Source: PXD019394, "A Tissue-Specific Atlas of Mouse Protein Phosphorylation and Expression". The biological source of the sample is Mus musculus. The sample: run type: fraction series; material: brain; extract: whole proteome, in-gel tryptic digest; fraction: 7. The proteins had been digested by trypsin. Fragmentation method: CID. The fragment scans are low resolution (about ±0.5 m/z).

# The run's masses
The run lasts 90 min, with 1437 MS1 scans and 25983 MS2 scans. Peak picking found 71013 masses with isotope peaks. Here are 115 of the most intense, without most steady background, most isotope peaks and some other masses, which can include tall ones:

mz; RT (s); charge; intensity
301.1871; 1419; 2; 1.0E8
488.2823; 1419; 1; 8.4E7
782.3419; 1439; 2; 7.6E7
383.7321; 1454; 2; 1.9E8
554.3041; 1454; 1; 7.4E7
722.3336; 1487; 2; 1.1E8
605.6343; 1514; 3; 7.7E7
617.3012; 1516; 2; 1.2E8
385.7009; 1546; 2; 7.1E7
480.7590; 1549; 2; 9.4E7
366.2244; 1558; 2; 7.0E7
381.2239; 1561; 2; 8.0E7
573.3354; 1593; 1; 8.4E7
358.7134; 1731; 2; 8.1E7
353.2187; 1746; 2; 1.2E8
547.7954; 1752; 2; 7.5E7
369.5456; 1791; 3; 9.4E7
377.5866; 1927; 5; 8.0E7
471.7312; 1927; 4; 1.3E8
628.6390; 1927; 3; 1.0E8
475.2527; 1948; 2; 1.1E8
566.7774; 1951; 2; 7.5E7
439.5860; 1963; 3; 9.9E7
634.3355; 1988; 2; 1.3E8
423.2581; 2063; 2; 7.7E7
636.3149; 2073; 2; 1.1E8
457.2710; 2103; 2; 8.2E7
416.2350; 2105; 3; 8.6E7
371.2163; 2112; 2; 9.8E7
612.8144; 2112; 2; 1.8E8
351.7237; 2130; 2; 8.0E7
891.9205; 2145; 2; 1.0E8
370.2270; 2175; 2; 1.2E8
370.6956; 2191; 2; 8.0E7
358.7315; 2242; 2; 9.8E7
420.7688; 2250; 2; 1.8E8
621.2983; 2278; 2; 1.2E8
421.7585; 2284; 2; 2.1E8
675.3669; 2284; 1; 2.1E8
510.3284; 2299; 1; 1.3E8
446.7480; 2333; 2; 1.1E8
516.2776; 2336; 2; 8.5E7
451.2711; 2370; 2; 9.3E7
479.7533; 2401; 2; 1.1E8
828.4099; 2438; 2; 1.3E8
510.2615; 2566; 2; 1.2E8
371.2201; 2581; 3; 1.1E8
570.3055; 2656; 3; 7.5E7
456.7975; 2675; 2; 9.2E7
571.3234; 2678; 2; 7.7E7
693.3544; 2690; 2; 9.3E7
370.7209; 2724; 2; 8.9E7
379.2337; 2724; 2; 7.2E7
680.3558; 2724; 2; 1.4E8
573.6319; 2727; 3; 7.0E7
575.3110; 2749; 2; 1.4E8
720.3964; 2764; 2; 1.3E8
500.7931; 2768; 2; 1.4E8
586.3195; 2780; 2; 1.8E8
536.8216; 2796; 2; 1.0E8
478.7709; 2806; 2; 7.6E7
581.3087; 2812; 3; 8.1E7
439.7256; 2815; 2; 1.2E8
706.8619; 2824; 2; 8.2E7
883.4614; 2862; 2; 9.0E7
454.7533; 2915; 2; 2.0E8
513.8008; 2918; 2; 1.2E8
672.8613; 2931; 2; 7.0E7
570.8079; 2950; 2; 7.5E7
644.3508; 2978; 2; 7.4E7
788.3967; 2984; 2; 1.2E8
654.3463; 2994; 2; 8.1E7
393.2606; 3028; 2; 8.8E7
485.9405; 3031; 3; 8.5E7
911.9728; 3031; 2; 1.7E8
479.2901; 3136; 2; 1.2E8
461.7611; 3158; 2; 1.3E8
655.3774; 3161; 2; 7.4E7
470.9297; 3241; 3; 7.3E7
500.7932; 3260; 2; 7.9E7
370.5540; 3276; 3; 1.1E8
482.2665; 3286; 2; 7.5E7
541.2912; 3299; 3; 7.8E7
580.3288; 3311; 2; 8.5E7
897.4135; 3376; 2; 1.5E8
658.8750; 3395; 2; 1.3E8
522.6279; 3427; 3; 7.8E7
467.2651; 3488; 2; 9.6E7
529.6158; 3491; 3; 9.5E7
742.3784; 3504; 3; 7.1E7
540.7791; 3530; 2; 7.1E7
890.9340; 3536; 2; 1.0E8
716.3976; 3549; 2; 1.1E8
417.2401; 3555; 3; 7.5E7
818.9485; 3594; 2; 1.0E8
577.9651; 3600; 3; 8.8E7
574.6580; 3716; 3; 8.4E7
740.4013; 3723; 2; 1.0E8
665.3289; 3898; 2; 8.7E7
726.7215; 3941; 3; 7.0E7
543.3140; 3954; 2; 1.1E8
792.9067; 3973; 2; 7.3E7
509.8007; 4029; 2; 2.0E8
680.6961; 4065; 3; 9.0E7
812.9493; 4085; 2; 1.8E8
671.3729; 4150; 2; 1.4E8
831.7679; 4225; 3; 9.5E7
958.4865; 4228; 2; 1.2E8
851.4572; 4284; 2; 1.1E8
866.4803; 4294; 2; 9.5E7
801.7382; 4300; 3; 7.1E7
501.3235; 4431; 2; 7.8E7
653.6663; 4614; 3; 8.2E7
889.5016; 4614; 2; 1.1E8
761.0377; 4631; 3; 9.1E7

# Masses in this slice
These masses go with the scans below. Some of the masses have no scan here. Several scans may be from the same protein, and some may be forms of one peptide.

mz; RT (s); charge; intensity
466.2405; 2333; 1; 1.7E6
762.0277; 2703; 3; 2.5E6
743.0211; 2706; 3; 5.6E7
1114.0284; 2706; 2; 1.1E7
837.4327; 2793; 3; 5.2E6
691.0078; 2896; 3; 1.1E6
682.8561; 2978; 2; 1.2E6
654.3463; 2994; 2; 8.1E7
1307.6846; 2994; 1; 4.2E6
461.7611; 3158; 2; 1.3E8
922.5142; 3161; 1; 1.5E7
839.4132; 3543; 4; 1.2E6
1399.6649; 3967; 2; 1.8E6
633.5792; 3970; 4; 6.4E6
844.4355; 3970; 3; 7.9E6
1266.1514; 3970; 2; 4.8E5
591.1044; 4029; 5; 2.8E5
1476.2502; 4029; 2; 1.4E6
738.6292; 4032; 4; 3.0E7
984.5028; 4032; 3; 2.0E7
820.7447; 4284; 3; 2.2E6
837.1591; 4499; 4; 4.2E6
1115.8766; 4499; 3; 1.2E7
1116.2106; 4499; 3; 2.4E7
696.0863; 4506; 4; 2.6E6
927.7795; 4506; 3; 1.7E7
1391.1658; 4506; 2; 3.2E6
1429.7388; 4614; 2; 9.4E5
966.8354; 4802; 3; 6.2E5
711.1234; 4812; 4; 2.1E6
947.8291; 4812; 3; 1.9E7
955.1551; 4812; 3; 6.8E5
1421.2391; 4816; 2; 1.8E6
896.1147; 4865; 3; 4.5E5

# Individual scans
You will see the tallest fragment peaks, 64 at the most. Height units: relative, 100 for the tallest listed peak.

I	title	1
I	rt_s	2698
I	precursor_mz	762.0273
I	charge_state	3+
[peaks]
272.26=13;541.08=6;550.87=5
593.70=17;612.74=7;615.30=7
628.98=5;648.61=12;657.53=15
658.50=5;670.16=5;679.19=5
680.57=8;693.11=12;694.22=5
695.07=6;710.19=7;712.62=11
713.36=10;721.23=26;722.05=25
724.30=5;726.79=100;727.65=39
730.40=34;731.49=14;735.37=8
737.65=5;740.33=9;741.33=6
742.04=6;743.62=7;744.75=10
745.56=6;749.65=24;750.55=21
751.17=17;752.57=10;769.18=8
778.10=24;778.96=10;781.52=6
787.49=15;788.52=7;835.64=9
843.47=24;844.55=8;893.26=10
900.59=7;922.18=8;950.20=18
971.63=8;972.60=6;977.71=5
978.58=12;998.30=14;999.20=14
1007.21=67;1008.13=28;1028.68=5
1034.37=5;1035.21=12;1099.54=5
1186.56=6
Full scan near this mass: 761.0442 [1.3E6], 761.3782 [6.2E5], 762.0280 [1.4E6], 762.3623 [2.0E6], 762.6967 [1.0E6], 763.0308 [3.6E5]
Fragment ions: 272.26 [y2]; 593.70 [b10^2+ or y11^2+]; 615.30 [y5]; 648.61 [b12-H2O^2+]; 657.53 [b12^2+]; 712.62 [b13-H2O^2+]; 713.36 [y6-NH3]; 721.23 [b13^2+]; 724.30 [y19^3+]; 730.40 [y6]; 731.49 [y6 M+1]; 778.10 [b14^2+]; 835.64 [b15^2+]; 843.47 [y7]; 844.55 [y7 M+1]; 893.26 [b16^2+]; 950.20 [b17^2+]; 971.63 [y8]; 972.60 [y8 M+1]; 998.30 [b18-H2O^2+]; 1007.21 [b18^2+]; 1099.54 [y10]; 1186.56 [y11]
Top hit: NLH[Carbamidomethyl]QSNFSLSGAQIDDNNPR (medium)
Protein: Dihydropyrimidinase-related protein 1 (Crmp1, P97427), if the peptide is right

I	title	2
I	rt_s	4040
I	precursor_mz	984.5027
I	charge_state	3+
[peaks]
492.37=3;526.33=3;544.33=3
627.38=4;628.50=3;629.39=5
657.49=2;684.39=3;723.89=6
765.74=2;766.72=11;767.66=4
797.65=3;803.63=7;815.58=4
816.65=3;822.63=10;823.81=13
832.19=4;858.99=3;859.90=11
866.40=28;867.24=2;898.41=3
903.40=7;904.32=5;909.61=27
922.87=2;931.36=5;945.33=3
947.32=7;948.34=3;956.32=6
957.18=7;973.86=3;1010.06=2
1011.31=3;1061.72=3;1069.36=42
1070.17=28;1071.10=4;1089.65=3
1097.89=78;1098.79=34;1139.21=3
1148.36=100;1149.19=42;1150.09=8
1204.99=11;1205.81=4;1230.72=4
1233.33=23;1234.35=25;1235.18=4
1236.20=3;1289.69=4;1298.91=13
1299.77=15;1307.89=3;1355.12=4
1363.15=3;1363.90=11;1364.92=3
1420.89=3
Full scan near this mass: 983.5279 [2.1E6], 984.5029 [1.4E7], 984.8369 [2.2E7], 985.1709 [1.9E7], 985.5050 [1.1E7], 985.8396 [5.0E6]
Fragment ions: 492.37 [y4]; 526.33 [b5-H2O]; 544.33 [b5]; 657.49 [b6]; 766.72 [y13^2+]; 815.58 [b8]; 816.65 [b8 M+1]; 822.63 [y23^3+]; 823.81 [y14^2+]; 858.99 [y15^2+]; 866.40 [y24^3+]; 1069.36 [y19^2+]; 1097.89 [y20^2+]; 1148.36 [y21^2+]; 1204.99 [y22^2+]; 1230.72 [b23^2+]; 1233.33 [y23^2+]; 1289.69 [y11]; 1298.91 [y24^2+]; 1363.15 [y25^2+]
Top hit: ILEMGITGPEGHALSRPEELEAEAVFR (high)
Protein: Dihydropyrimidinase-related protein 1 (Crmp1, P97427)

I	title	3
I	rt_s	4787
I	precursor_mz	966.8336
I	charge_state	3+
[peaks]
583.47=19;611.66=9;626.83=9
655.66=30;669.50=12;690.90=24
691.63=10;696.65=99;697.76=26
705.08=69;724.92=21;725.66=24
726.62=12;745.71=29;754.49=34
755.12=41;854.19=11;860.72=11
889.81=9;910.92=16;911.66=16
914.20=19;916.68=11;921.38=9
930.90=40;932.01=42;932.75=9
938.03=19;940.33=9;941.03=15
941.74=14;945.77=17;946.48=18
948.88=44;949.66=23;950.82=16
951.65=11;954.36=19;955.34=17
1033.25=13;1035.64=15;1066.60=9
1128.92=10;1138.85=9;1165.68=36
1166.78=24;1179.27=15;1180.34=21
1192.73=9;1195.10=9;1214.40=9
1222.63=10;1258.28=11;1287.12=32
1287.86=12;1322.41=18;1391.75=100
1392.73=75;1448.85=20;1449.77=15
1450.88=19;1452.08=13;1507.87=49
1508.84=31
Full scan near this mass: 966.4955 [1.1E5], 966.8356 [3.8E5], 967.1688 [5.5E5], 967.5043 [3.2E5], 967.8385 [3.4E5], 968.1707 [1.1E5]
Fragment ions: 583.47 [y11^2+]; 655.66 [b13^2+]; 696.65 [y13^2+]; 705.08 [b14^2+]; 754.49 [b15^2+]; 1128.92 [y20^2+]; 1165.68 [y11]; 1166.78 [y11 M+1]; 1179.27 [y21^2+]; 1195.10 [b24^2+]; 1258.28 [y23^2+]; 1287.12 [y24^2+]; 1322.41 [y25^2+]; 1391.75 [y13]; 1392.73 [y13 M+1]; 1507.87 [b15]; 1508.84 [b15 M+1]
Top hit: AALAGGTTMIIDH[Carbamidomethyl]VVPEPGSSLLTSFEK (very low); alternatively AALAGGTTM[Carbamidomethyl]IIDHVVPEPGSSLLTSFEK (very low); alternatively AALAGGTTMIID[Carbamidomethyl]HVVPEPGSSLLTSFEK (very low)
Protein: Dihydropyrimidinase-related protein 1 (Crmp1, P97427), if the peptide is right

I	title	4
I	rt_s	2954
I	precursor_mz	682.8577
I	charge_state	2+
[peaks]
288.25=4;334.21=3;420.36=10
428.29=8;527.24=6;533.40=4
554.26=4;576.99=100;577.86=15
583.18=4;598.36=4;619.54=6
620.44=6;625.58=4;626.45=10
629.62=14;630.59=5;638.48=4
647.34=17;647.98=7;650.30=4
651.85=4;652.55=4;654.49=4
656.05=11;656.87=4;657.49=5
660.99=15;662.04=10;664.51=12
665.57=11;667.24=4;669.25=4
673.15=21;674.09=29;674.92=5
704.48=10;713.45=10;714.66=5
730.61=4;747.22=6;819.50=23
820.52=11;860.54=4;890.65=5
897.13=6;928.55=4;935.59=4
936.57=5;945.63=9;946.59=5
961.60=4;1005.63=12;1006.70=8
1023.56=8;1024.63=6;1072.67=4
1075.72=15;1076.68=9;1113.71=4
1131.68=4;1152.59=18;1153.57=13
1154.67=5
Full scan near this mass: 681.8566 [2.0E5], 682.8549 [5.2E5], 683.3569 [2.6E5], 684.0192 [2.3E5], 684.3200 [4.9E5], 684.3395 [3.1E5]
Fragment ions: 420.36 [y4]; 533.40 [y5]; 576.99 [y10^2+]; 626.45 [y11^2+]; 647.34 [y6]; 674.09 [precursor-H2O^2+]; 704.48 [y7]; 819.50 [y8]; 820.52 [y8 M+1]; 928.55 [b8-NH3]; 945.63 [b8]; 946.59 [b8 M+1]; 1005.63 [y9]; 1006.70 [y9 M+1]; 1113.71 [b10-H2O]; 1131.68 [b10]; 1152.59 [y10]; 1153.57 [y10 M+1]
Top hit: IVFE[Carbamidomethyl]DGNISVSK (fairly high)
Protein: Dihydropyrimidinase-related protein 1 (Crmp1, P97427)

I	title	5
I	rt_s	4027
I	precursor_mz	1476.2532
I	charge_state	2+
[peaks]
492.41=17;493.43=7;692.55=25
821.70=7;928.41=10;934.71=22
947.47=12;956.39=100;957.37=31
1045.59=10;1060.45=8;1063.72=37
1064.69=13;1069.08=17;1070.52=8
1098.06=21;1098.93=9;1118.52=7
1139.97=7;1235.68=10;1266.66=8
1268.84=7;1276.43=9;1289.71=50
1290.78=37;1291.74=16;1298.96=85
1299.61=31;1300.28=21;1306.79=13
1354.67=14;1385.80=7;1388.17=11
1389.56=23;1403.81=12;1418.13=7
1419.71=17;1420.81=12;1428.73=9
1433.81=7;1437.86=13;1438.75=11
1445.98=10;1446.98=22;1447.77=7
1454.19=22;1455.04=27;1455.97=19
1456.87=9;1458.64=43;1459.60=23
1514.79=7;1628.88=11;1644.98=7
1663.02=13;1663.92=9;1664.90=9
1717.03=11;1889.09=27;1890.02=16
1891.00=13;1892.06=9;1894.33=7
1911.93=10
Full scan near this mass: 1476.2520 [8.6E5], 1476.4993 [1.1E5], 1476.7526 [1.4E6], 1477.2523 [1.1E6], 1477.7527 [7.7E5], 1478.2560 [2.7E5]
The same neutral mass as scan 2, in a different charge state and at about the same time. Shared peaks include that scan's y4, y11, y19^2+ and y24^2+.
Fragment ions: 492.41 [y4]; 493.43 [y4 M+1]; 692.55 [y6]; 821.70 [y7]; 934.71 [y8]; 956.39 [y17^2+]; 1045.59 [y9-H2O]; 1063.72 [y9]; 1064.69 [y9 M+1]; 1069.08 [y19^2+]; 1070.52 [a11]; 1235.68 [b12]; 1289.71 [y11]; 1290.78 [y11 M+1]; 1298.96 [y24^2+]; 1306.79 [b13]; 1389.56 [b26^2+]; 1419.71 [b14]; 1420.81 [b14 M+1]; 1428.73 [y12-NH3]; 1445.98 [y12]; 1514.79 [y13-H2O]; 1628.88 [y14-NH3]; 1644.98 [b16-H2O]; 1663.02 [b16]; 1663.92 [b16 M+1]; 1717.03 [y15]; 1889.09 [b18]; 1890.02 [b18 M+1]
Top hit: ILEMGITGPEGHALSRPEELEAEAVFR (high)
Protein: Dihydropyrimidinase-related protein 1 (Crmp1, P97427)

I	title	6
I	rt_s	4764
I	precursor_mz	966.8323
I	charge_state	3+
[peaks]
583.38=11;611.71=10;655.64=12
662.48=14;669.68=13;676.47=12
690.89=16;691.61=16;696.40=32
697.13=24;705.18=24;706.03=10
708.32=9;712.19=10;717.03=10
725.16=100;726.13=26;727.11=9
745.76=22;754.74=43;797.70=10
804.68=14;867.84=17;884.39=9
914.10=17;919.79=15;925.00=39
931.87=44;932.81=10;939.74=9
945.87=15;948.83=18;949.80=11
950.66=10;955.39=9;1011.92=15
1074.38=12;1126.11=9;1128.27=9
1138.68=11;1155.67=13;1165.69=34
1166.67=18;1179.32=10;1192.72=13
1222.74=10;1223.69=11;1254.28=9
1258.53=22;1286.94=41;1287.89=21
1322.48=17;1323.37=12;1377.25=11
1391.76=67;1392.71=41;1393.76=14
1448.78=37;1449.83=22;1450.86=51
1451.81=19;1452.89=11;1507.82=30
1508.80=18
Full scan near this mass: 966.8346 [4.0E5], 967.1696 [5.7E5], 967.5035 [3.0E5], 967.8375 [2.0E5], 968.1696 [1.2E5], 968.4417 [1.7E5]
Fragment ions: no assignments
Top hit: no peptide assigned

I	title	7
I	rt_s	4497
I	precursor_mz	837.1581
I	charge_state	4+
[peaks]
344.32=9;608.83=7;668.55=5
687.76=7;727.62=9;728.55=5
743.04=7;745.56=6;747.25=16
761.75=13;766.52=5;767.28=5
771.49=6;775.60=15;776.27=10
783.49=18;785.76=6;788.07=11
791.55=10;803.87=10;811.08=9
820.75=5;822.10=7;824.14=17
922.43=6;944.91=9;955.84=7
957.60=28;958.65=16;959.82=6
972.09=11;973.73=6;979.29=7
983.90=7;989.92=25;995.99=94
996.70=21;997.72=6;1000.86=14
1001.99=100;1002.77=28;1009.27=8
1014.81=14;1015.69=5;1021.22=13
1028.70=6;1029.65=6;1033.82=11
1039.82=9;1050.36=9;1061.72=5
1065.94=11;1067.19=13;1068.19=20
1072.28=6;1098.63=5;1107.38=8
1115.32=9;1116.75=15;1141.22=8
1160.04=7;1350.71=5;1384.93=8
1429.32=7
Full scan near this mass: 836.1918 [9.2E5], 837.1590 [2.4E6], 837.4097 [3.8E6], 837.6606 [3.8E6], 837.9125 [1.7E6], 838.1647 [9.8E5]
Fragment ions: 344.32 [b3]; 608.83 [y11^2+]; 668.55 [b7]; 727.62 [y6]; 728.55 [y6 M+1]; 783.49 [b8]; 957.60 [y8]; 958.65 [y8 M+1]; 996.70 [b10]; 997.72 [b10 M+1]; 1028.70 [y9]; 1065.94 [b20^2+]; 1098.63 [y10-NH3]; 1107.38 [b21-H2O^2+]; 1160.04 [b22^2+]
Top hit: MVIPGGIDVNTYLQKPSQGMTSADDFFQGTK (fairly high)
Protein: Dihydropyrimidinase-related protein 1 (Crmp1, P97427)

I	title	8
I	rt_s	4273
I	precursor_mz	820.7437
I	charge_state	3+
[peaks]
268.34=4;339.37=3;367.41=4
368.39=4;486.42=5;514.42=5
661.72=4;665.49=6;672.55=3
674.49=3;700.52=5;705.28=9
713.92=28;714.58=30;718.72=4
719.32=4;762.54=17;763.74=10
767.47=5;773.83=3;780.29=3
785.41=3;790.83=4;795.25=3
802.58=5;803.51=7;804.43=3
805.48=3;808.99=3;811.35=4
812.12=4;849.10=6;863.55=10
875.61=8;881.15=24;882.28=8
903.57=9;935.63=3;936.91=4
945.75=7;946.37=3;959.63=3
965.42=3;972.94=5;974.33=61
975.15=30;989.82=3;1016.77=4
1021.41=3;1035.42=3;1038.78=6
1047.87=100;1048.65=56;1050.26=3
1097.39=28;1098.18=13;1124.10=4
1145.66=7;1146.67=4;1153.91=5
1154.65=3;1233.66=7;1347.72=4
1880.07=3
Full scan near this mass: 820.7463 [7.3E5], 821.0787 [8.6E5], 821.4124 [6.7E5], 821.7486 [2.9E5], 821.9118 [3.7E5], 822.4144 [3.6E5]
Fragment ions: 268.34 [b3]; 367.41 [b4]; 514.42 [b5]; 700.52 [b7]; 705.28 [y12^2+]; 881.15 [y16^2+]; 935.63 [y7]; 945.75 [y17^2+]; 974.33 [y18^2+]; 1047.87 [y19^2+]; 1097.39 [y20^2+]; 1153.91 [y21^2+]
Top hit: GPLVFGEPIAASLGTDGTH[Carbamidomethyl]YWSK (low); alternatively GPLVFGEPIAASLGTD[Carbamidomethyl]GTHYWSK (very low)
Protein: Dihydropyrimidinase-related protein 1 (Crmp1, P97427), if the peptide is right

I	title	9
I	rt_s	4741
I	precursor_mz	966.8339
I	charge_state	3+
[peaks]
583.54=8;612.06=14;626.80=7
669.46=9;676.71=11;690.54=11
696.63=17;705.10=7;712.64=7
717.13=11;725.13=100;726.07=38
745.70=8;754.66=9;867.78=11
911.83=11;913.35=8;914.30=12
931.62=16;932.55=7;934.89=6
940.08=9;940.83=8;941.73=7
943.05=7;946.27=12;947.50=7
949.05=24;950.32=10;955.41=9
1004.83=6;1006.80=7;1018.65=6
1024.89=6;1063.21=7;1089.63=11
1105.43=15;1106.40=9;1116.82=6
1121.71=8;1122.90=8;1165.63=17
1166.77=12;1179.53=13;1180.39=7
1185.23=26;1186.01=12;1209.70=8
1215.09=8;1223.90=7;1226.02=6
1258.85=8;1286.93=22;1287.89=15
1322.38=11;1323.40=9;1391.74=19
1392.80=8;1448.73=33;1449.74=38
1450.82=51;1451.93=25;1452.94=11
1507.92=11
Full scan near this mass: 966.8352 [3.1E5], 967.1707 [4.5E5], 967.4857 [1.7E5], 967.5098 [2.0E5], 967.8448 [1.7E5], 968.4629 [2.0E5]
Fragment ions: 583.54 [y11^2+]; 626.80 [b13^2+]; 676.71 [b14^2+ or y12^2+]; 717.13 [b15-H2O^2+]; 725.13 [y13^2+]; 867.78 [b17^2+]; 950.32 [y17^2+]; 1006.80 [y18^2+]; 1063.21 [y19^2+]; 1165.63 [y11]; 1166.77 [y11 M+1]; 1179.53 [y21^2+]; 1286.93 [y24^2+]; 1322.38 [y25^2+]; 1448.73 [y13]; 1450.82 [b15]; 1451.93 [b15 M+1]
Top hit: AALAGGTTMIIDHVVPE[Carbamidomethyl]PGSSLLTSFEK (very low)
Protein: Dihydropyrimidinase-related protein 1 (Crmp1, P97427), if the peptide is right

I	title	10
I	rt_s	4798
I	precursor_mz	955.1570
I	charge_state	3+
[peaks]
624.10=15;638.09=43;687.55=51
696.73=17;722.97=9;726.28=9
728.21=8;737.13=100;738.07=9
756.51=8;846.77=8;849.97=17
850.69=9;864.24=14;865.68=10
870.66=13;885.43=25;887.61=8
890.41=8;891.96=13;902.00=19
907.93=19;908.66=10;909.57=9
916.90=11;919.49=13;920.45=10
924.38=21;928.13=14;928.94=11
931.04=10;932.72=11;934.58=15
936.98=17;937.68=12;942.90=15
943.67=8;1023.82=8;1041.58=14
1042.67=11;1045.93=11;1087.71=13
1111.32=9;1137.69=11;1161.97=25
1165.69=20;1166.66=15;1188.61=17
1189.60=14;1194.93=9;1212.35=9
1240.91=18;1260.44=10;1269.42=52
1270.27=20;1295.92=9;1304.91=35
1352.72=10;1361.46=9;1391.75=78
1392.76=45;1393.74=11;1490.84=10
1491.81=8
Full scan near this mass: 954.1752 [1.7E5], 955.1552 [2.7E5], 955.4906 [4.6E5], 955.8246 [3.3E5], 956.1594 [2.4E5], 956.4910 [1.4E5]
Fragment ions: 638.09 [b13^2+]; 687.55 [b14^2+]; 737.13 [b15^2+]; 849.97 [b17^2+]; 864.24 [y16^2+]; 887.61 [b10]; 924.38 [y8]; 932.72 [y17^2+]; 1045.93 [y19^2+]; 1111.32 [y20^2+]; 1137.69 [b12]; 1161.97 [y21^2+]; 1165.69 [y11]; 1166.66 [y11 M+1]; 1212.35 [y22^2+ or b25-H2O^2+]; 1240.91 [y23^2+]; 1269.42 [y24^2+]; 1304.91 [y25^2+]; 1361.46 [y26^2+]; 1391.75 [y13]; 1392.76 [y13 M+1]; 1490.84 [y14]; 1491.81 [y14 M+1]
Top hit: AALAGGTTMIIDHVVPEPGSSLLTSFEK with a sodium ion in place of a proton (+21.982 Da) (unlocalised) (fairly high)
Protein: Dihydropyrimidinase-related protein 1 (Crmp1, P97427)

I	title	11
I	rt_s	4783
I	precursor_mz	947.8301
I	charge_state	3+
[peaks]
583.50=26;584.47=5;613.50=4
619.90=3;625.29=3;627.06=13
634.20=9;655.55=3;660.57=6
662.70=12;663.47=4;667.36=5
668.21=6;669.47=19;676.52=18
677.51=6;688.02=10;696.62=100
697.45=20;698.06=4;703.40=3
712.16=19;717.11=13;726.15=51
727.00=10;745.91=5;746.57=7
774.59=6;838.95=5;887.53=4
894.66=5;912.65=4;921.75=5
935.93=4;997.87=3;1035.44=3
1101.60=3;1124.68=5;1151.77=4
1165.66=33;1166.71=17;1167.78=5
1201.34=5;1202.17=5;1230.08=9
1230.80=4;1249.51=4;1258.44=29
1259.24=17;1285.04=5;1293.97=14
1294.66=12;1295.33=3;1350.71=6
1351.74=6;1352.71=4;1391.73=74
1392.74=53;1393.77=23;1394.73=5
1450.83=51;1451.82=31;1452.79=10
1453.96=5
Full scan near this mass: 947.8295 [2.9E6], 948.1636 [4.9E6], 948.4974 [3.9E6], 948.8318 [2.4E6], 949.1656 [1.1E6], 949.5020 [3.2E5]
Against scan 10, the neutral mass is about 21.98 Da lighter. Shared peaks include that scan's y11 and y13. Shifted by that mass, divided by the ion's charge: scan 10's b13^2+ to 627.06, b14^2+ to 676.52, b15^2+ to 726.15, b17^2+ to 838.95, y17^2+ to 921.75.
Fragment ions: 583.50 [y11^2+]; 625.29 [b8-H2O]; 627.06 [b13^2+]; 676.52 [b14^2+]; 696.62 [y13^2+]; 717.11 [b15-H2O^2+]; 726.15 [b15^2+]; 745.91 [y14^2+]; 838.95 [b17^2+]; 921.75 [y17^2+]; 1165.66 [y11]; 1230.08 [y23^2+]; 1258.44 [y24^2+]; 1293.97 [y25^2+]; 1294.66 [y12]; 1351.74 [b14]; 1352.71 [b14 M+1]; 1391.73 [y13]; 1392.74 [y13 M+1]; 1450.83 [b15]; 1451.82 [b15 M+1]
Top hit: AALAGGTTMIIDHVVPEPGSSLLTSFEK (fairly high)
Protein: Dihydropyrimidinase-related protein 1 (Crmp1, P97427)

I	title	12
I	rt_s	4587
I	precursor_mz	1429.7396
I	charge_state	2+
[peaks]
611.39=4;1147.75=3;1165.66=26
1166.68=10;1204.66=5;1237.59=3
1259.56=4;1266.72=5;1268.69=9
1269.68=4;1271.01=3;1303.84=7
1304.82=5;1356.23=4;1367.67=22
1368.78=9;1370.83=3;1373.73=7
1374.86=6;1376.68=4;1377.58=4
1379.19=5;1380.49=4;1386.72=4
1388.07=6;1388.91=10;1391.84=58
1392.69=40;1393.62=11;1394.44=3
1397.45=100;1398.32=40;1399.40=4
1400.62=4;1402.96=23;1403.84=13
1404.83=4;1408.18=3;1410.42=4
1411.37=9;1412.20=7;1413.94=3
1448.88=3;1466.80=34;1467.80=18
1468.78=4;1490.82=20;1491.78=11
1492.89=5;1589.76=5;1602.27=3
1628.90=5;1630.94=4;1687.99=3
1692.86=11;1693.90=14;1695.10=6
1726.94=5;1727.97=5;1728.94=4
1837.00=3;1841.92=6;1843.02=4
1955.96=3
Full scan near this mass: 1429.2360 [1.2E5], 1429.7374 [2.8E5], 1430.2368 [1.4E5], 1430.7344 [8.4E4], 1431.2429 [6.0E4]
Fragment ions: 611.39 [y5]; 1165.66 [y11]; 1166.68 [y11 M+1]; 1237.59 [y23^2+]; 1268.69 [b13]; 1269.68 [b13 M+1]; 1367.67 [b14]; 1368.78 [b14 M+1]; 1373.73 [y13-H2O]; 1374.86 [y13-H2O M+1]; 1391.84 [y13]; 1392.69 [y13 M+1]; 1448.88 [b15-H2O]; 1466.80 [b15]; 1467.80 [b15 M+1]; 1490.82 [y14]; 1491.78 [y14 M+1]; 1589.76 [y15]; 1692.86 [b17]; 1726.94 [y16]; 1727.97 [y16 M+1]; 1841.92 [y17]; 1843.02 [y17 M+1]
Top hit: AALAGGTTM[Oxidation]IIDHVVPEPGSSLLTSFEK selected as M+1 (fairly high)
Protein: Dihydropyrimidinase-related protein 1 (Crmp1, P97427)

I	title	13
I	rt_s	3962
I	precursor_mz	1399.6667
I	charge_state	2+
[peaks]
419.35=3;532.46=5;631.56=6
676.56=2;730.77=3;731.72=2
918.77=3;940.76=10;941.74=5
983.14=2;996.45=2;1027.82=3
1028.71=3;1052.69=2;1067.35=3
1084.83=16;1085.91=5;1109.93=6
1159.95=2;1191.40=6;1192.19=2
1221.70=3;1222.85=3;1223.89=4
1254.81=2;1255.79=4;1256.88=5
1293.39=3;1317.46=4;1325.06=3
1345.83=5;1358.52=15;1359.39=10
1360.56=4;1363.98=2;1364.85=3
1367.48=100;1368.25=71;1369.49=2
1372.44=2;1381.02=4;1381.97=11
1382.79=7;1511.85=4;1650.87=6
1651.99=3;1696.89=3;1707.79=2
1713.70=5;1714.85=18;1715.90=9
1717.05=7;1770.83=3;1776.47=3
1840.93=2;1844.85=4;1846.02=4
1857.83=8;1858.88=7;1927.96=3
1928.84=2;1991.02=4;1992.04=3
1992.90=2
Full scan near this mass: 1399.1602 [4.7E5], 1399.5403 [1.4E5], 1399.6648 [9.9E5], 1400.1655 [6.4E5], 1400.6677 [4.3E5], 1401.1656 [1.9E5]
Fragment ions: 419.35 [y4]; 532.46 [y5]; 631.56 [y6]; 676.56 [b6-H2O]; 730.77 [y7]; 940.76 [y9]; 941.74 [y9 M+1]; 1027.82 [y10]; 1052.69 [y19^2+]; 1084.83 [y11]; 1085.91 [y11 M+1]; 1109.93 [y20^2+]; 1191.40 [y21^2+]; 1221.70 [y12]; 1255.79 [y22^2+]; 1363.98 [y13-H2O]; 1364.85 [y13-NH3]; 1381.97 [y13]; 1382.79 [y13 M+1]; 1713.70 [b14]; 1714.85 [y16]; 1715.90 [y16 M+1]; 1770.83 [b15]; 1840.93 [b16-NH3]; 1857.83 [b16]; 1858.88 [b16 M+1]; 1991.02 [y18]; 1992.04 [y18 M+1]
Top hit: STVEYNIFEGM[Oxidation]EC[Carbamidomethyl]HGSPLVVISQGK selected as M+1 (high)
Protein: Dihydropyrimidinase-related protein 1 (Crmp1, P97427)

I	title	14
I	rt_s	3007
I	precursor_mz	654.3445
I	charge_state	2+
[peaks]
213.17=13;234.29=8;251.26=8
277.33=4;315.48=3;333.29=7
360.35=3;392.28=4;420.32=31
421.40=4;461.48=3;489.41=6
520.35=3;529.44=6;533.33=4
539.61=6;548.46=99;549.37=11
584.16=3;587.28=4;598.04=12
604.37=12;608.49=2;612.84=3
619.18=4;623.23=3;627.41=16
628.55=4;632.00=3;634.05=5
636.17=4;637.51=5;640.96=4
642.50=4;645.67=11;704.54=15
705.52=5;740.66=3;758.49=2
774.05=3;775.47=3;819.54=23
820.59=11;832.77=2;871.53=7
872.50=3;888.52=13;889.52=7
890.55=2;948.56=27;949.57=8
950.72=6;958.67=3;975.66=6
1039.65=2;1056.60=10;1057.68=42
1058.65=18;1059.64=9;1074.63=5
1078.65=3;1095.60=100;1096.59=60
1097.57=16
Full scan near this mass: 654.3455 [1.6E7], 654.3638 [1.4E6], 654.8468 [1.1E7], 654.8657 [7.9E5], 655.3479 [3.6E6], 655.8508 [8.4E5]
Against scan 4, this peptide measures about 57.03 Da lighter. Recurring here: scan 4's y4, y5, y7 and y8. Shifted by that mass, divided by the ion's charge: scan 4's b8 to 888.52, b10 to 1074.63, y9 to 948.56, y10 to 1095.60, y10^2+ to 548.46.
Fragment ions: 213.17 [b2]; 234.29 [y2]; 333.29 [y3]; 360.35 [b3]; 420.32 [y4]; 421.40 [y4 M+1]; 489.41 [b4]; 533.33 [y5]; 548.46 [y10^2+]; 598.04 [y11^2+]; 604.37 [b5]; 645.67 [precursor-H2O^2+]; 704.54 [y7]; 705.52 [y7 M+1]; 758.49 [b7-NH3]; 775.47 [b7]; 819.54 [y8]; 820.59 [y8 M+1]; 871.53 [b8-NH3]; 872.50 [b8-NH3 M+1]; 888.52 [b8]; 889.52 [b8 M+1]; 948.56 [y9]; 949.57 [y9 M+1]; 975.66 [b9]; 1056.60 [b10-H2O]; 1057.68 [b10-NH3]; 1058.65 [b10-NH3 M+1]; 1074.63 [b10]; 1078.65 [y10-NH3]; 1095.60 [y10]; 1096.59 [y10 M+1]
Top hit: IVFEDGNISVSK (high)
Protein: Dihydropyrimidinase-related protein 1 (Crmp1, P97427)

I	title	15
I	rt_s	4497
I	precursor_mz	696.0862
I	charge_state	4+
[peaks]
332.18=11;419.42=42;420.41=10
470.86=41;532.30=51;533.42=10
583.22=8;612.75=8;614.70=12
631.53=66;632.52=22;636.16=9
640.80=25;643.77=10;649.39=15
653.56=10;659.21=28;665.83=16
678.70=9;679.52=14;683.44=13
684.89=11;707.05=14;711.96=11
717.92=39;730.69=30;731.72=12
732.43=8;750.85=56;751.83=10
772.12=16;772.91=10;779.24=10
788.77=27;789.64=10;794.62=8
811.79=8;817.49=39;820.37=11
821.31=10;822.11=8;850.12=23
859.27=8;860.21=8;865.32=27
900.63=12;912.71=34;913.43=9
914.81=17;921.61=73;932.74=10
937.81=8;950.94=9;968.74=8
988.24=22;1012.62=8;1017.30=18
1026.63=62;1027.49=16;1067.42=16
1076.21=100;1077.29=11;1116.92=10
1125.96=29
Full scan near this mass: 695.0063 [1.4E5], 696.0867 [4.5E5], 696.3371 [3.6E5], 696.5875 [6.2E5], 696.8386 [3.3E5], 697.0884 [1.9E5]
Fragment ions: 332.18 [y3]; 419.42 [y4]; 420.41 [y4 M+1]; 470.86 [y9^2+]; 532.30 [y5]; 533.42 [y5 M+1]; 631.53 [y6]; 632.52 [y6 M+1]; 730.69 [y7]; 731.72 [y7 M+1]; 772.12 [b13-H2O^2+]; 912.71 [b16-H2O^2+]; 914.81 [y17^2+]; 921.61 [b16^2+]; 937.81 [b8-NH3]; 988.24 [y18^2+]; 1026.63 [b18^2+]; 1076.21 [b19^2+]; 1125.96 [b20^2+]
Top hit: STVEYNIFEGMEC[Carbamidomethyl]HGSPLVVISQGK (high)
Protein: Dihydropyrimidinase-related protein 1 (Crmp1, P97427)

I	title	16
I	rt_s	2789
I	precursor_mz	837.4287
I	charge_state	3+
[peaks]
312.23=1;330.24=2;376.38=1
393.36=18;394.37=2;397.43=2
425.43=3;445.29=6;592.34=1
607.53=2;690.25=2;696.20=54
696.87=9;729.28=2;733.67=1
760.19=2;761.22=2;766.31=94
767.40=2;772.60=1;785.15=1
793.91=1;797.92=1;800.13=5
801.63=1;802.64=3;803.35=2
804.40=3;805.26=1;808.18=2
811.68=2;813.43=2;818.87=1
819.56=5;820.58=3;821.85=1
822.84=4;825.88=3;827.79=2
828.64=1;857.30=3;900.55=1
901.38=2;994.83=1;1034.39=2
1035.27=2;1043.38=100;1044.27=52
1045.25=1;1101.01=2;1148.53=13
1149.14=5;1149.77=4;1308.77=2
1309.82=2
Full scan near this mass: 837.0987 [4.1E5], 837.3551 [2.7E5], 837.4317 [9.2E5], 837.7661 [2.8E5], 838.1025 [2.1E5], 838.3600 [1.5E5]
Fragment ions: 425.43 [b4]; 445.29 [y8^2+]; 696.20 [y19^3+]; 766.31 [y21^3+]; 802.64 [b15-H2O^2+]; 811.68 [b15^2+]; 857.30 [y15^2+]; 1043.38 [y19^2+]; 1148.53 [y21^2+]
Top hit: LTPIPSTSPN[Deamidated]LQAYHQGNTQVSR (very low); alternatively LTPIPSTSPNLQ[Deamidated]AYHQGNTQVSR (very low); alternatively LTPIPSTSPNLQAYHQGNTQVSR selected as M+1 (very low); alternatively LTPIPSTSPNLQAYHQ[Deamidated]GNTQVSR (very low)
Protein: Exopolyphosphatase PRUNE1 (Prune1, Q8BIW1), if the peptide is right

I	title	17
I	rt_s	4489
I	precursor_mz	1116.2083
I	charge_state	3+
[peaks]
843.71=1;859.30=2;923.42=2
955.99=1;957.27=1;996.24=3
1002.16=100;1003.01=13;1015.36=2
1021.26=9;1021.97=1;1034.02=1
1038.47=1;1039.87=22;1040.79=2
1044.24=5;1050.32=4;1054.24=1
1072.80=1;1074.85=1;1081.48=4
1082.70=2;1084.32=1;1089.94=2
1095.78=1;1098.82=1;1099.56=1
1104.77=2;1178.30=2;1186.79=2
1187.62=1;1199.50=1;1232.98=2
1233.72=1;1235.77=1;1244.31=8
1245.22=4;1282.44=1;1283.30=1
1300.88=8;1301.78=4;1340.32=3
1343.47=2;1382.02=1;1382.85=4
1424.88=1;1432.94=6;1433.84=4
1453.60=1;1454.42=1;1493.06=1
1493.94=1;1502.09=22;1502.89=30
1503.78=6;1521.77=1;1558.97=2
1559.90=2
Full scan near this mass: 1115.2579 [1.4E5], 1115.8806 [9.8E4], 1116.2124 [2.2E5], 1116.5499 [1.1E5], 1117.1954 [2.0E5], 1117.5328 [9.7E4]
Fragment ions: 1002.16 [y28^3+]; 1039.87 [y29^3+]; 1081.48 [b11-NH3]; 1244.31 [b24-H2O^2+]; 1340.32 [y24^2+]; 1502.09 [y28^2+]
Top hit: MVIPGGIDVN[Deamidated]TYLQKPSQGMTSADDFFQGTK (very low); alternatively MVIPGGIDVNTYLQ[Deamidated]KPSQGMTSADDFFQGTK (very low); alternatively MVIPGGIDVNTYLQKPSQGMTSADDFFQ[Deamidated]GTK (very low); alternatively MVIPGGIDVNTYLQKPSQ[Deamidated]GMTSADDFFQGTK (very low)
Protein: Dihydropyrimidinase-related protein 1 (Crmp1, P97427)

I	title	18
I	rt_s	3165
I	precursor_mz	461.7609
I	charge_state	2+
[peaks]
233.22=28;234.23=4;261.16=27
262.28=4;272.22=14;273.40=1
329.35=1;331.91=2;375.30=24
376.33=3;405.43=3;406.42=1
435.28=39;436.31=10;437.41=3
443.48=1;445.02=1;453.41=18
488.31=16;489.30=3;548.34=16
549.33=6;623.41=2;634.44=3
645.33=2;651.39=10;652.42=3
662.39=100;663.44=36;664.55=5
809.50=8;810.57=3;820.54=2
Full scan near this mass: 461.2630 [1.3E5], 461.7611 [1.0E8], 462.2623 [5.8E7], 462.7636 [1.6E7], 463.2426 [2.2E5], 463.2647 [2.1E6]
Fragment ions: 233.22 [a2]; 261.16 [b2]; 272.22 [y2]; 331.91 [y5^2+]; 375.30 [b3]; 376.33 [b3 M+1]; 405.43 [y6^2+]; 435.28 [y3]; 436.31 [y3 M+1]; 488.31 [b4]; 489.30 [b4 M+1]; 548.34 [y4]; 549.33 [y4 M+1]; 634.44 [b5-NH3]; 651.39 [b5]; 652.42 [b5 M+1]; 662.39 [y5]; 663.44 [y5 M+1]; 809.50 [y6]; 810.57 [y6 M+1]
Top hit: IFNLYPR (high)
Protein: Dihydropyrimidinase-related protein 1 (Crmp1, P97427) (or a close relative)

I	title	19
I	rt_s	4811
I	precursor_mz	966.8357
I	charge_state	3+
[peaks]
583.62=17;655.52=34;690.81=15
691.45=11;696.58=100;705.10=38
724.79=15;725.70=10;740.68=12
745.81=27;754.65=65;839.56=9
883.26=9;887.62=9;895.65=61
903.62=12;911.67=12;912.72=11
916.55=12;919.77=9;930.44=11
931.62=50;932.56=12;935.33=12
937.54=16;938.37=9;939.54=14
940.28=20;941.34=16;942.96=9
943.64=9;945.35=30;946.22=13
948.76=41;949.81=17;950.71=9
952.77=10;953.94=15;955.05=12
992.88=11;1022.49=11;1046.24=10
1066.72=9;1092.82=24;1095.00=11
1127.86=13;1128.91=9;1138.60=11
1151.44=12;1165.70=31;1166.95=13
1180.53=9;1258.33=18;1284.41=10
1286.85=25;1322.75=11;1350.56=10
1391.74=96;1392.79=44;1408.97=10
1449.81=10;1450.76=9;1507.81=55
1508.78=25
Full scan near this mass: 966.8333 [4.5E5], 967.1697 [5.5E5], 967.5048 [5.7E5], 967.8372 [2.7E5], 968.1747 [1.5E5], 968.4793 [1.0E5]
Fragment ions: 583.62 [y11^2+]; 655.52 [b13^2+]; 705.10 [b14^2+]; 754.65 [b15^2+]; 887.62 [b10]; 919.77 [y26^3+]; 1165.70 [y11]; 1258.33 [y23^2+]; 1286.85 [y24^2+]; 1391.74 [y13]; 1392.79 [y13 M+1]; 1408.97 [b14]; 1507.81 [b15]; 1508.78 [b15 M+1]
Top hit: AALAGGTTMIIDH[Carbamidomethyl]VVPEPGSSLLTSFEK (very low); alternatively AALAGGTTMIID[Carbamidomethyl]HVVPEPGSSLLTSFEK (very low)
Protein: Dihydropyrimidinase-related protein 1 (Crmp1, P97427), if the peptide is right

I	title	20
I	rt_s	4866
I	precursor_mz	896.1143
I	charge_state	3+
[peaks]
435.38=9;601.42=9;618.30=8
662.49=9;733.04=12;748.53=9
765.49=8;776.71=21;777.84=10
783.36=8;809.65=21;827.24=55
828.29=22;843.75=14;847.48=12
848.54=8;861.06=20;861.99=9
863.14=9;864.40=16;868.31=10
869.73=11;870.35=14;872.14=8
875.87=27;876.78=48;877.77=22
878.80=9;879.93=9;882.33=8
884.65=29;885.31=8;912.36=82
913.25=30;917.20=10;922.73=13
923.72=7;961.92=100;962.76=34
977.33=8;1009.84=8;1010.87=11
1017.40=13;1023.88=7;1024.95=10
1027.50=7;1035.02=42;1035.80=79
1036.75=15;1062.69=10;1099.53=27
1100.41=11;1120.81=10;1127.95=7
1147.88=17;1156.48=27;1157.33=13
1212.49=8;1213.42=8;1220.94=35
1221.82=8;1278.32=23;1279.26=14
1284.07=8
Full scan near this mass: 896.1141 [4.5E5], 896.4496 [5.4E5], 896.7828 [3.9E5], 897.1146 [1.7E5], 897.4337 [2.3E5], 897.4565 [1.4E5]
Fragment ions: 435.38 [y3]; 618.30 [b5]; 662.49 [y5 or b12^2+]; 733.04 [y12^2+]; 776.71 [y13^2+]; 827.24 [y14^2+]; 864.40 [b7]; 876.78 [y15^2+]; 912.36 [y16^2+]; 961.92 [y17^2+]; 1017.40 [b9-NH3]; 1035.02 [y18^2+]; 1099.53 [y19^2+]; 1156.48 [y20^2+]; 1220.94 [y21^2+]; 1278.32 [y22^2+]
Top hit: MDENQFVAVTSTNAAK[Carbamidomethyl]IFNLYPR (low)
Protein: Dihydropyrimidinase-related protein 1 (Crmp1, P97427) (or a close relative), if the peptide is right

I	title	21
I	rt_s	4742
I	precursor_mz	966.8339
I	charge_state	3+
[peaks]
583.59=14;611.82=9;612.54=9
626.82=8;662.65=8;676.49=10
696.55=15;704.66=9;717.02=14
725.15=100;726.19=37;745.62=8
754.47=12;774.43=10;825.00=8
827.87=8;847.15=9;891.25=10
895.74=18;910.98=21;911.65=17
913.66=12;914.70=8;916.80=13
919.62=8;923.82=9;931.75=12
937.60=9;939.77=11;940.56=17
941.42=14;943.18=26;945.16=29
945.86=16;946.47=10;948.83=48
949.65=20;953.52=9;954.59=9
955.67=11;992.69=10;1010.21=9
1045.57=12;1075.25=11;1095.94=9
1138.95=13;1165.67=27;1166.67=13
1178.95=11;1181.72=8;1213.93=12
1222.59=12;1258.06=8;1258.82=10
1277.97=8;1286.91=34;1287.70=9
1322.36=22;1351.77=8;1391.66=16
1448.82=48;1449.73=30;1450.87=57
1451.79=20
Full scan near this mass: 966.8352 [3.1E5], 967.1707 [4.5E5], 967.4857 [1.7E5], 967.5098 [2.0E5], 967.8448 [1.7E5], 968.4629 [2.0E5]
Fragment ions: 611.82 [y11^2+]; 626.82 [b13^2+]; 676.49 [b14^2+ or y12^2+]; 717.02 [b15-H2O^2+]; 725.15 [y13^2+]; 919.62 [y26^3+]; 1222.59 [y11]; 1258.06 [y23^2+]; 1286.91 [y24^2+]; 1322.36 [y25^2+]; 1351.77 [b14 or y12]; 1448.82 [y13]; 1449.73 [y13 M+1]; 1450.87 [b15]; 1451.79 [b15 M+1]
Top hit: AALAGGTTMIIDHVVPEPGSSLLTSFE[Carbamidomethyl]K (very low); alternatively AALAGGTTMIIDHVVPE[Carbamidomethyl]PGSSLLTSFEK (very low)
Protein: Dihydropyrimidinase-related protein 1 (Crmp1, P97427), if the peptide is right

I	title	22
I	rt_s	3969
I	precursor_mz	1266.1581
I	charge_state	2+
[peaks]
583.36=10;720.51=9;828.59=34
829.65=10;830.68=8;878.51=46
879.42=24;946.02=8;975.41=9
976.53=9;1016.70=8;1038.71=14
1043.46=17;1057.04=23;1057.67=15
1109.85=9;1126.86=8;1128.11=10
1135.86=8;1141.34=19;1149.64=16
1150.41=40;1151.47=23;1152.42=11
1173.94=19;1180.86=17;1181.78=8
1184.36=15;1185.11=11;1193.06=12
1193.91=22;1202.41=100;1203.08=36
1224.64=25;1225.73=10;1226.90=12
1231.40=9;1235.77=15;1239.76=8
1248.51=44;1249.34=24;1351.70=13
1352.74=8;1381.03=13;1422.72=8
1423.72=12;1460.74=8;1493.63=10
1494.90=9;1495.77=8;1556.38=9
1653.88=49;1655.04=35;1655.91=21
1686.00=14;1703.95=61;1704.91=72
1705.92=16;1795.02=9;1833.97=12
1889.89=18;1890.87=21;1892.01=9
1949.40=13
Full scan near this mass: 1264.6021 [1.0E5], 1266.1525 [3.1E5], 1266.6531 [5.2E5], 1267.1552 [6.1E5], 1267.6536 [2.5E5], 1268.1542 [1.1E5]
Fragment ions: 583.36 [y4]; 720.51 [y5]; 828.59 [b8]; 829.65 [b8 M+1]; 878.51 [y7]; 879.42 [y7 M+1]; 975.41 [y8-H2O or b20^2+]; 976.53 [y8-NH3]; 1038.71 [b10]; 1109.85 [b11]; 1173.94 [y22^2+]; 1180.86 [b12]; 1181.78 [b12 M+1]; 1202.41 [y23^2+]; 1351.70 [y12]; 1352.74 [y12 M+1]; 1381.03 [b14]; 1422.72 [y13]; 1493.63 [y14]; 1653.88 [b17]; 1655.04 [b17 M+1]; 1686.00 [y16-H2O]; 1703.95 [y16]; 1704.91 [y16 M+1]; 1795.02 [b19-NH3]; 1889.89 [y18]; 1890.87 [y18 M+1]
Top hit: KGPLVFGEPIAASLGTDGTHYWSK (fairly high)
Protein: Dihydropyrimidinase-related protein 1 (Crmp1, P97427)

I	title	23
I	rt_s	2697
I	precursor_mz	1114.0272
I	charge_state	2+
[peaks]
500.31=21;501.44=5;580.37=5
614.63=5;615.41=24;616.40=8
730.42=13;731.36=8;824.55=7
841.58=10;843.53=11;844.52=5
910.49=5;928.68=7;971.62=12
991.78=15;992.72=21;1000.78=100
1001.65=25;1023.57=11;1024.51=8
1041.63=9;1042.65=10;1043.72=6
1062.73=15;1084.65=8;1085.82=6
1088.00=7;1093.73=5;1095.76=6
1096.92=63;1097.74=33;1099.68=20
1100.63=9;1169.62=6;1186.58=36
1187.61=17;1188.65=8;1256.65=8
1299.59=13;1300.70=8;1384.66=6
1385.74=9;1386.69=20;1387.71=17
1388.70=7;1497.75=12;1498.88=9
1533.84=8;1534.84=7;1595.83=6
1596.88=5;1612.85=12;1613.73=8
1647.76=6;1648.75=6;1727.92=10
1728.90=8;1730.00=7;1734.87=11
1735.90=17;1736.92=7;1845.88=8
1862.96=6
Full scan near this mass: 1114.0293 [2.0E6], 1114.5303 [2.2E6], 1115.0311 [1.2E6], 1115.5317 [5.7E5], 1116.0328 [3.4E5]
Fragment ions: 500.31 [y4]; 501.44 [y4 M+1]; 580.37 [b5]; 615.41 [y5]; 616.40 [y5 M+1]; 730.42 [y6]; 841.58 [b7]; 843.53 [y7]; 844.52 [y7 M+1]; 910.49 [b8-H2O]; 928.68 [b8]; 971.62 [y8]; 991.78 [y18-H2O^2+]; 1000.78 [y18^2+]; 1023.57 [b9-H2O]; 1041.63 [b9]; 1042.65 [y9]; 1043.72 [y9 M+1]; 1099.68 [y10]; 1100.63 [y10 M+1]; 1169.62 [y11-NH3]; 1186.58 [y11]; 1187.61 [y11 M+1]; 1256.65 [b12]; 1299.59 [y12]; 1300.70 [y12 M+1]; 1384.66 [b13]; 1386.69 [y13]; 1387.71 [y13 M+1]; 1497.75 [b14]; 1498.88 [b14 M+1]; 1533.84 [y14]; 1534.84 [y14 M+1]; 1595.83 [b15-NH3]; 1596.88 [b15-NH3 M+1]; 1612.85 [b15]; 1613.73 [b15 M+1]; 1647.76 [y15]; 1648.75 [y15 M+1]; 1727.92 [b16]; 1728.90 [b16 M+1]; 1734.87 [y16]; 1845.88 [y17-NH3]; 1862.96 [y17]
Top hit: NLHQSNFSLSGAQIDDNNPR (high)
Protein: Dihydropyrimidinase-related protein 1 (Crmp1, P97427)

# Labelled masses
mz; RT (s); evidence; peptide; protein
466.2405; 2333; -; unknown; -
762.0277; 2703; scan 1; NLH[Carbamidomethyl]QSNFSLSGAQIDDNNPR (uncertain); Crmp1, if the peptide is right
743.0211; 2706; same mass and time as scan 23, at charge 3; NLHQSNFSLSGAQIDDNNPR; Crmp1
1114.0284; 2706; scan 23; NLHQSNFSLSGAQIDDNNPR; Crmp1
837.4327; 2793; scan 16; LTPIPSTSPN[Deamidated]LQAYHQGNTQVSR (only a guess); Prune1, if the peptide is right
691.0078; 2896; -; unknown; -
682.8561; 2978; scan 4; IVFE[Carbamidomethyl]DGNISVSK; Crmp1
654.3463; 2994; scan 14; IVFEDGNISVSK; Crmp1
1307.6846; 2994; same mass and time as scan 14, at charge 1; IVFEDGNISVSK; Crmp1
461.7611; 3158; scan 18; IFNLYPR; Crmp1 (or a close relative)
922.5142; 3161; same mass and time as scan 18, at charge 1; IFNLYPR; Crmp1 (or a close relative)
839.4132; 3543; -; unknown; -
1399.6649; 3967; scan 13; STVEYNIFEGM[Oxidation]EC[Carbamidomethyl]HGSPLVVISQGK selected as M+1; Crmp1
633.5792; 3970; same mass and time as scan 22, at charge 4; KGPLVFGEPIAASLGTDGTHYWSK; Crmp1
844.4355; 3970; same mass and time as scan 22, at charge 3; KGPLVFGEPIAASLGTDGTHYWSK; Crmp1
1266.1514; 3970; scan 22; KGPLVFGEPIAASLGTDGTHYWSK; Crmp1
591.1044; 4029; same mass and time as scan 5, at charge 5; ILEMGITGPEGHALSRPEELEAEAVFR; Crmp1
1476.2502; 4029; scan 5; ILEMGITGPEGHALSRPEELEAEAVFR; Crmp1
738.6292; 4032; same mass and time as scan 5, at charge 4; ILEMGITGPEGHALSRPEELEAEAVFR; Crmp1
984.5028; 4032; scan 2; ILEMGITGPEGHALSRPEELEAEAVFR; Crmp1
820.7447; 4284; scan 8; GPLVFGEPIAASLGTDGTH[Carbamidomethyl]YWSK (uncertain); Crmp1, if the peptide is right
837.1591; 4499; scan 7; MVIPGGIDVNTYLQKPSQGMTSADDFFQGTK; Crmp1
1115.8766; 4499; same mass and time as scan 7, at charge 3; MVIPGGIDVNTYLQKPSQGMTSADDFFQGTK; Crmp1
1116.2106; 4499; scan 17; MVIPGGIDVN[Deamidated]TYLQKPSQGMTSADDFFQGTK (site uncertain); Crmp1
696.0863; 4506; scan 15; STVEYNIFEGMEC[Carbamidomethyl]HGSPLVVISQGK; Crmp1
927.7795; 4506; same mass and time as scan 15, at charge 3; STVEYNIFEGMEC[Carbamidomethyl]HGSPLVVISQGK; Crmp1
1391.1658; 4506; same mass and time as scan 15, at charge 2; STVEYNIFEGMEC[Carbamidomethyl]HGSPLVVISQGK; Crmp1
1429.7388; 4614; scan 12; AALAGGTTM[Oxidation]IIDHVVPEPGSSLLTSFEK selected as M+1; Crmp1
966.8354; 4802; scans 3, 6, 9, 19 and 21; AALAGGTTMIIDHVVPEPGSSLLTSFE[Carbamidomethyl]K (only a guess); Crmp1, if the peptide is right
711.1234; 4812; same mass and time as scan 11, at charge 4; AALAGGTTMIIDHVVPEPGSSLLTSFEK; Crmp1
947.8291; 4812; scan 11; AALAGGTTMIIDHVVPEPGSSLLTSFEK; Crmp1
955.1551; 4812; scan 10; AALAGGTTMIIDHVVPEPGSSLLTSFEK + a sodium ion in place of a proton (+21.982 Da) (site open); Crmp1
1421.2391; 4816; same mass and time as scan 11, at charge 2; AALAGGTTMIIDHVVPEPGSSLLTSFEK; Crmp1
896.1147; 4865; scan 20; MDENQFVAVTSTNAAK[Carbamidomethyl]IFNLYPR (uncertain); Crmp1 (or a close relative), if the peptide is right

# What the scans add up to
- Scans 2, 4, 5, 7, 10, 11, 12, 13, 14, 15, 17, 18, 22 and 23: 8 peptides of Dihydropyrimidinase-related protein 1 (Crmp1, P97427). These scans cover residues 64-122, 212-238, 270-293, 391-397, 427-463 and 533-552 of its 572 residues. 1 of the peptides could also come from a close relative. Scans 1, 3, 8, 9, 19, 20 and 21 may belong here too.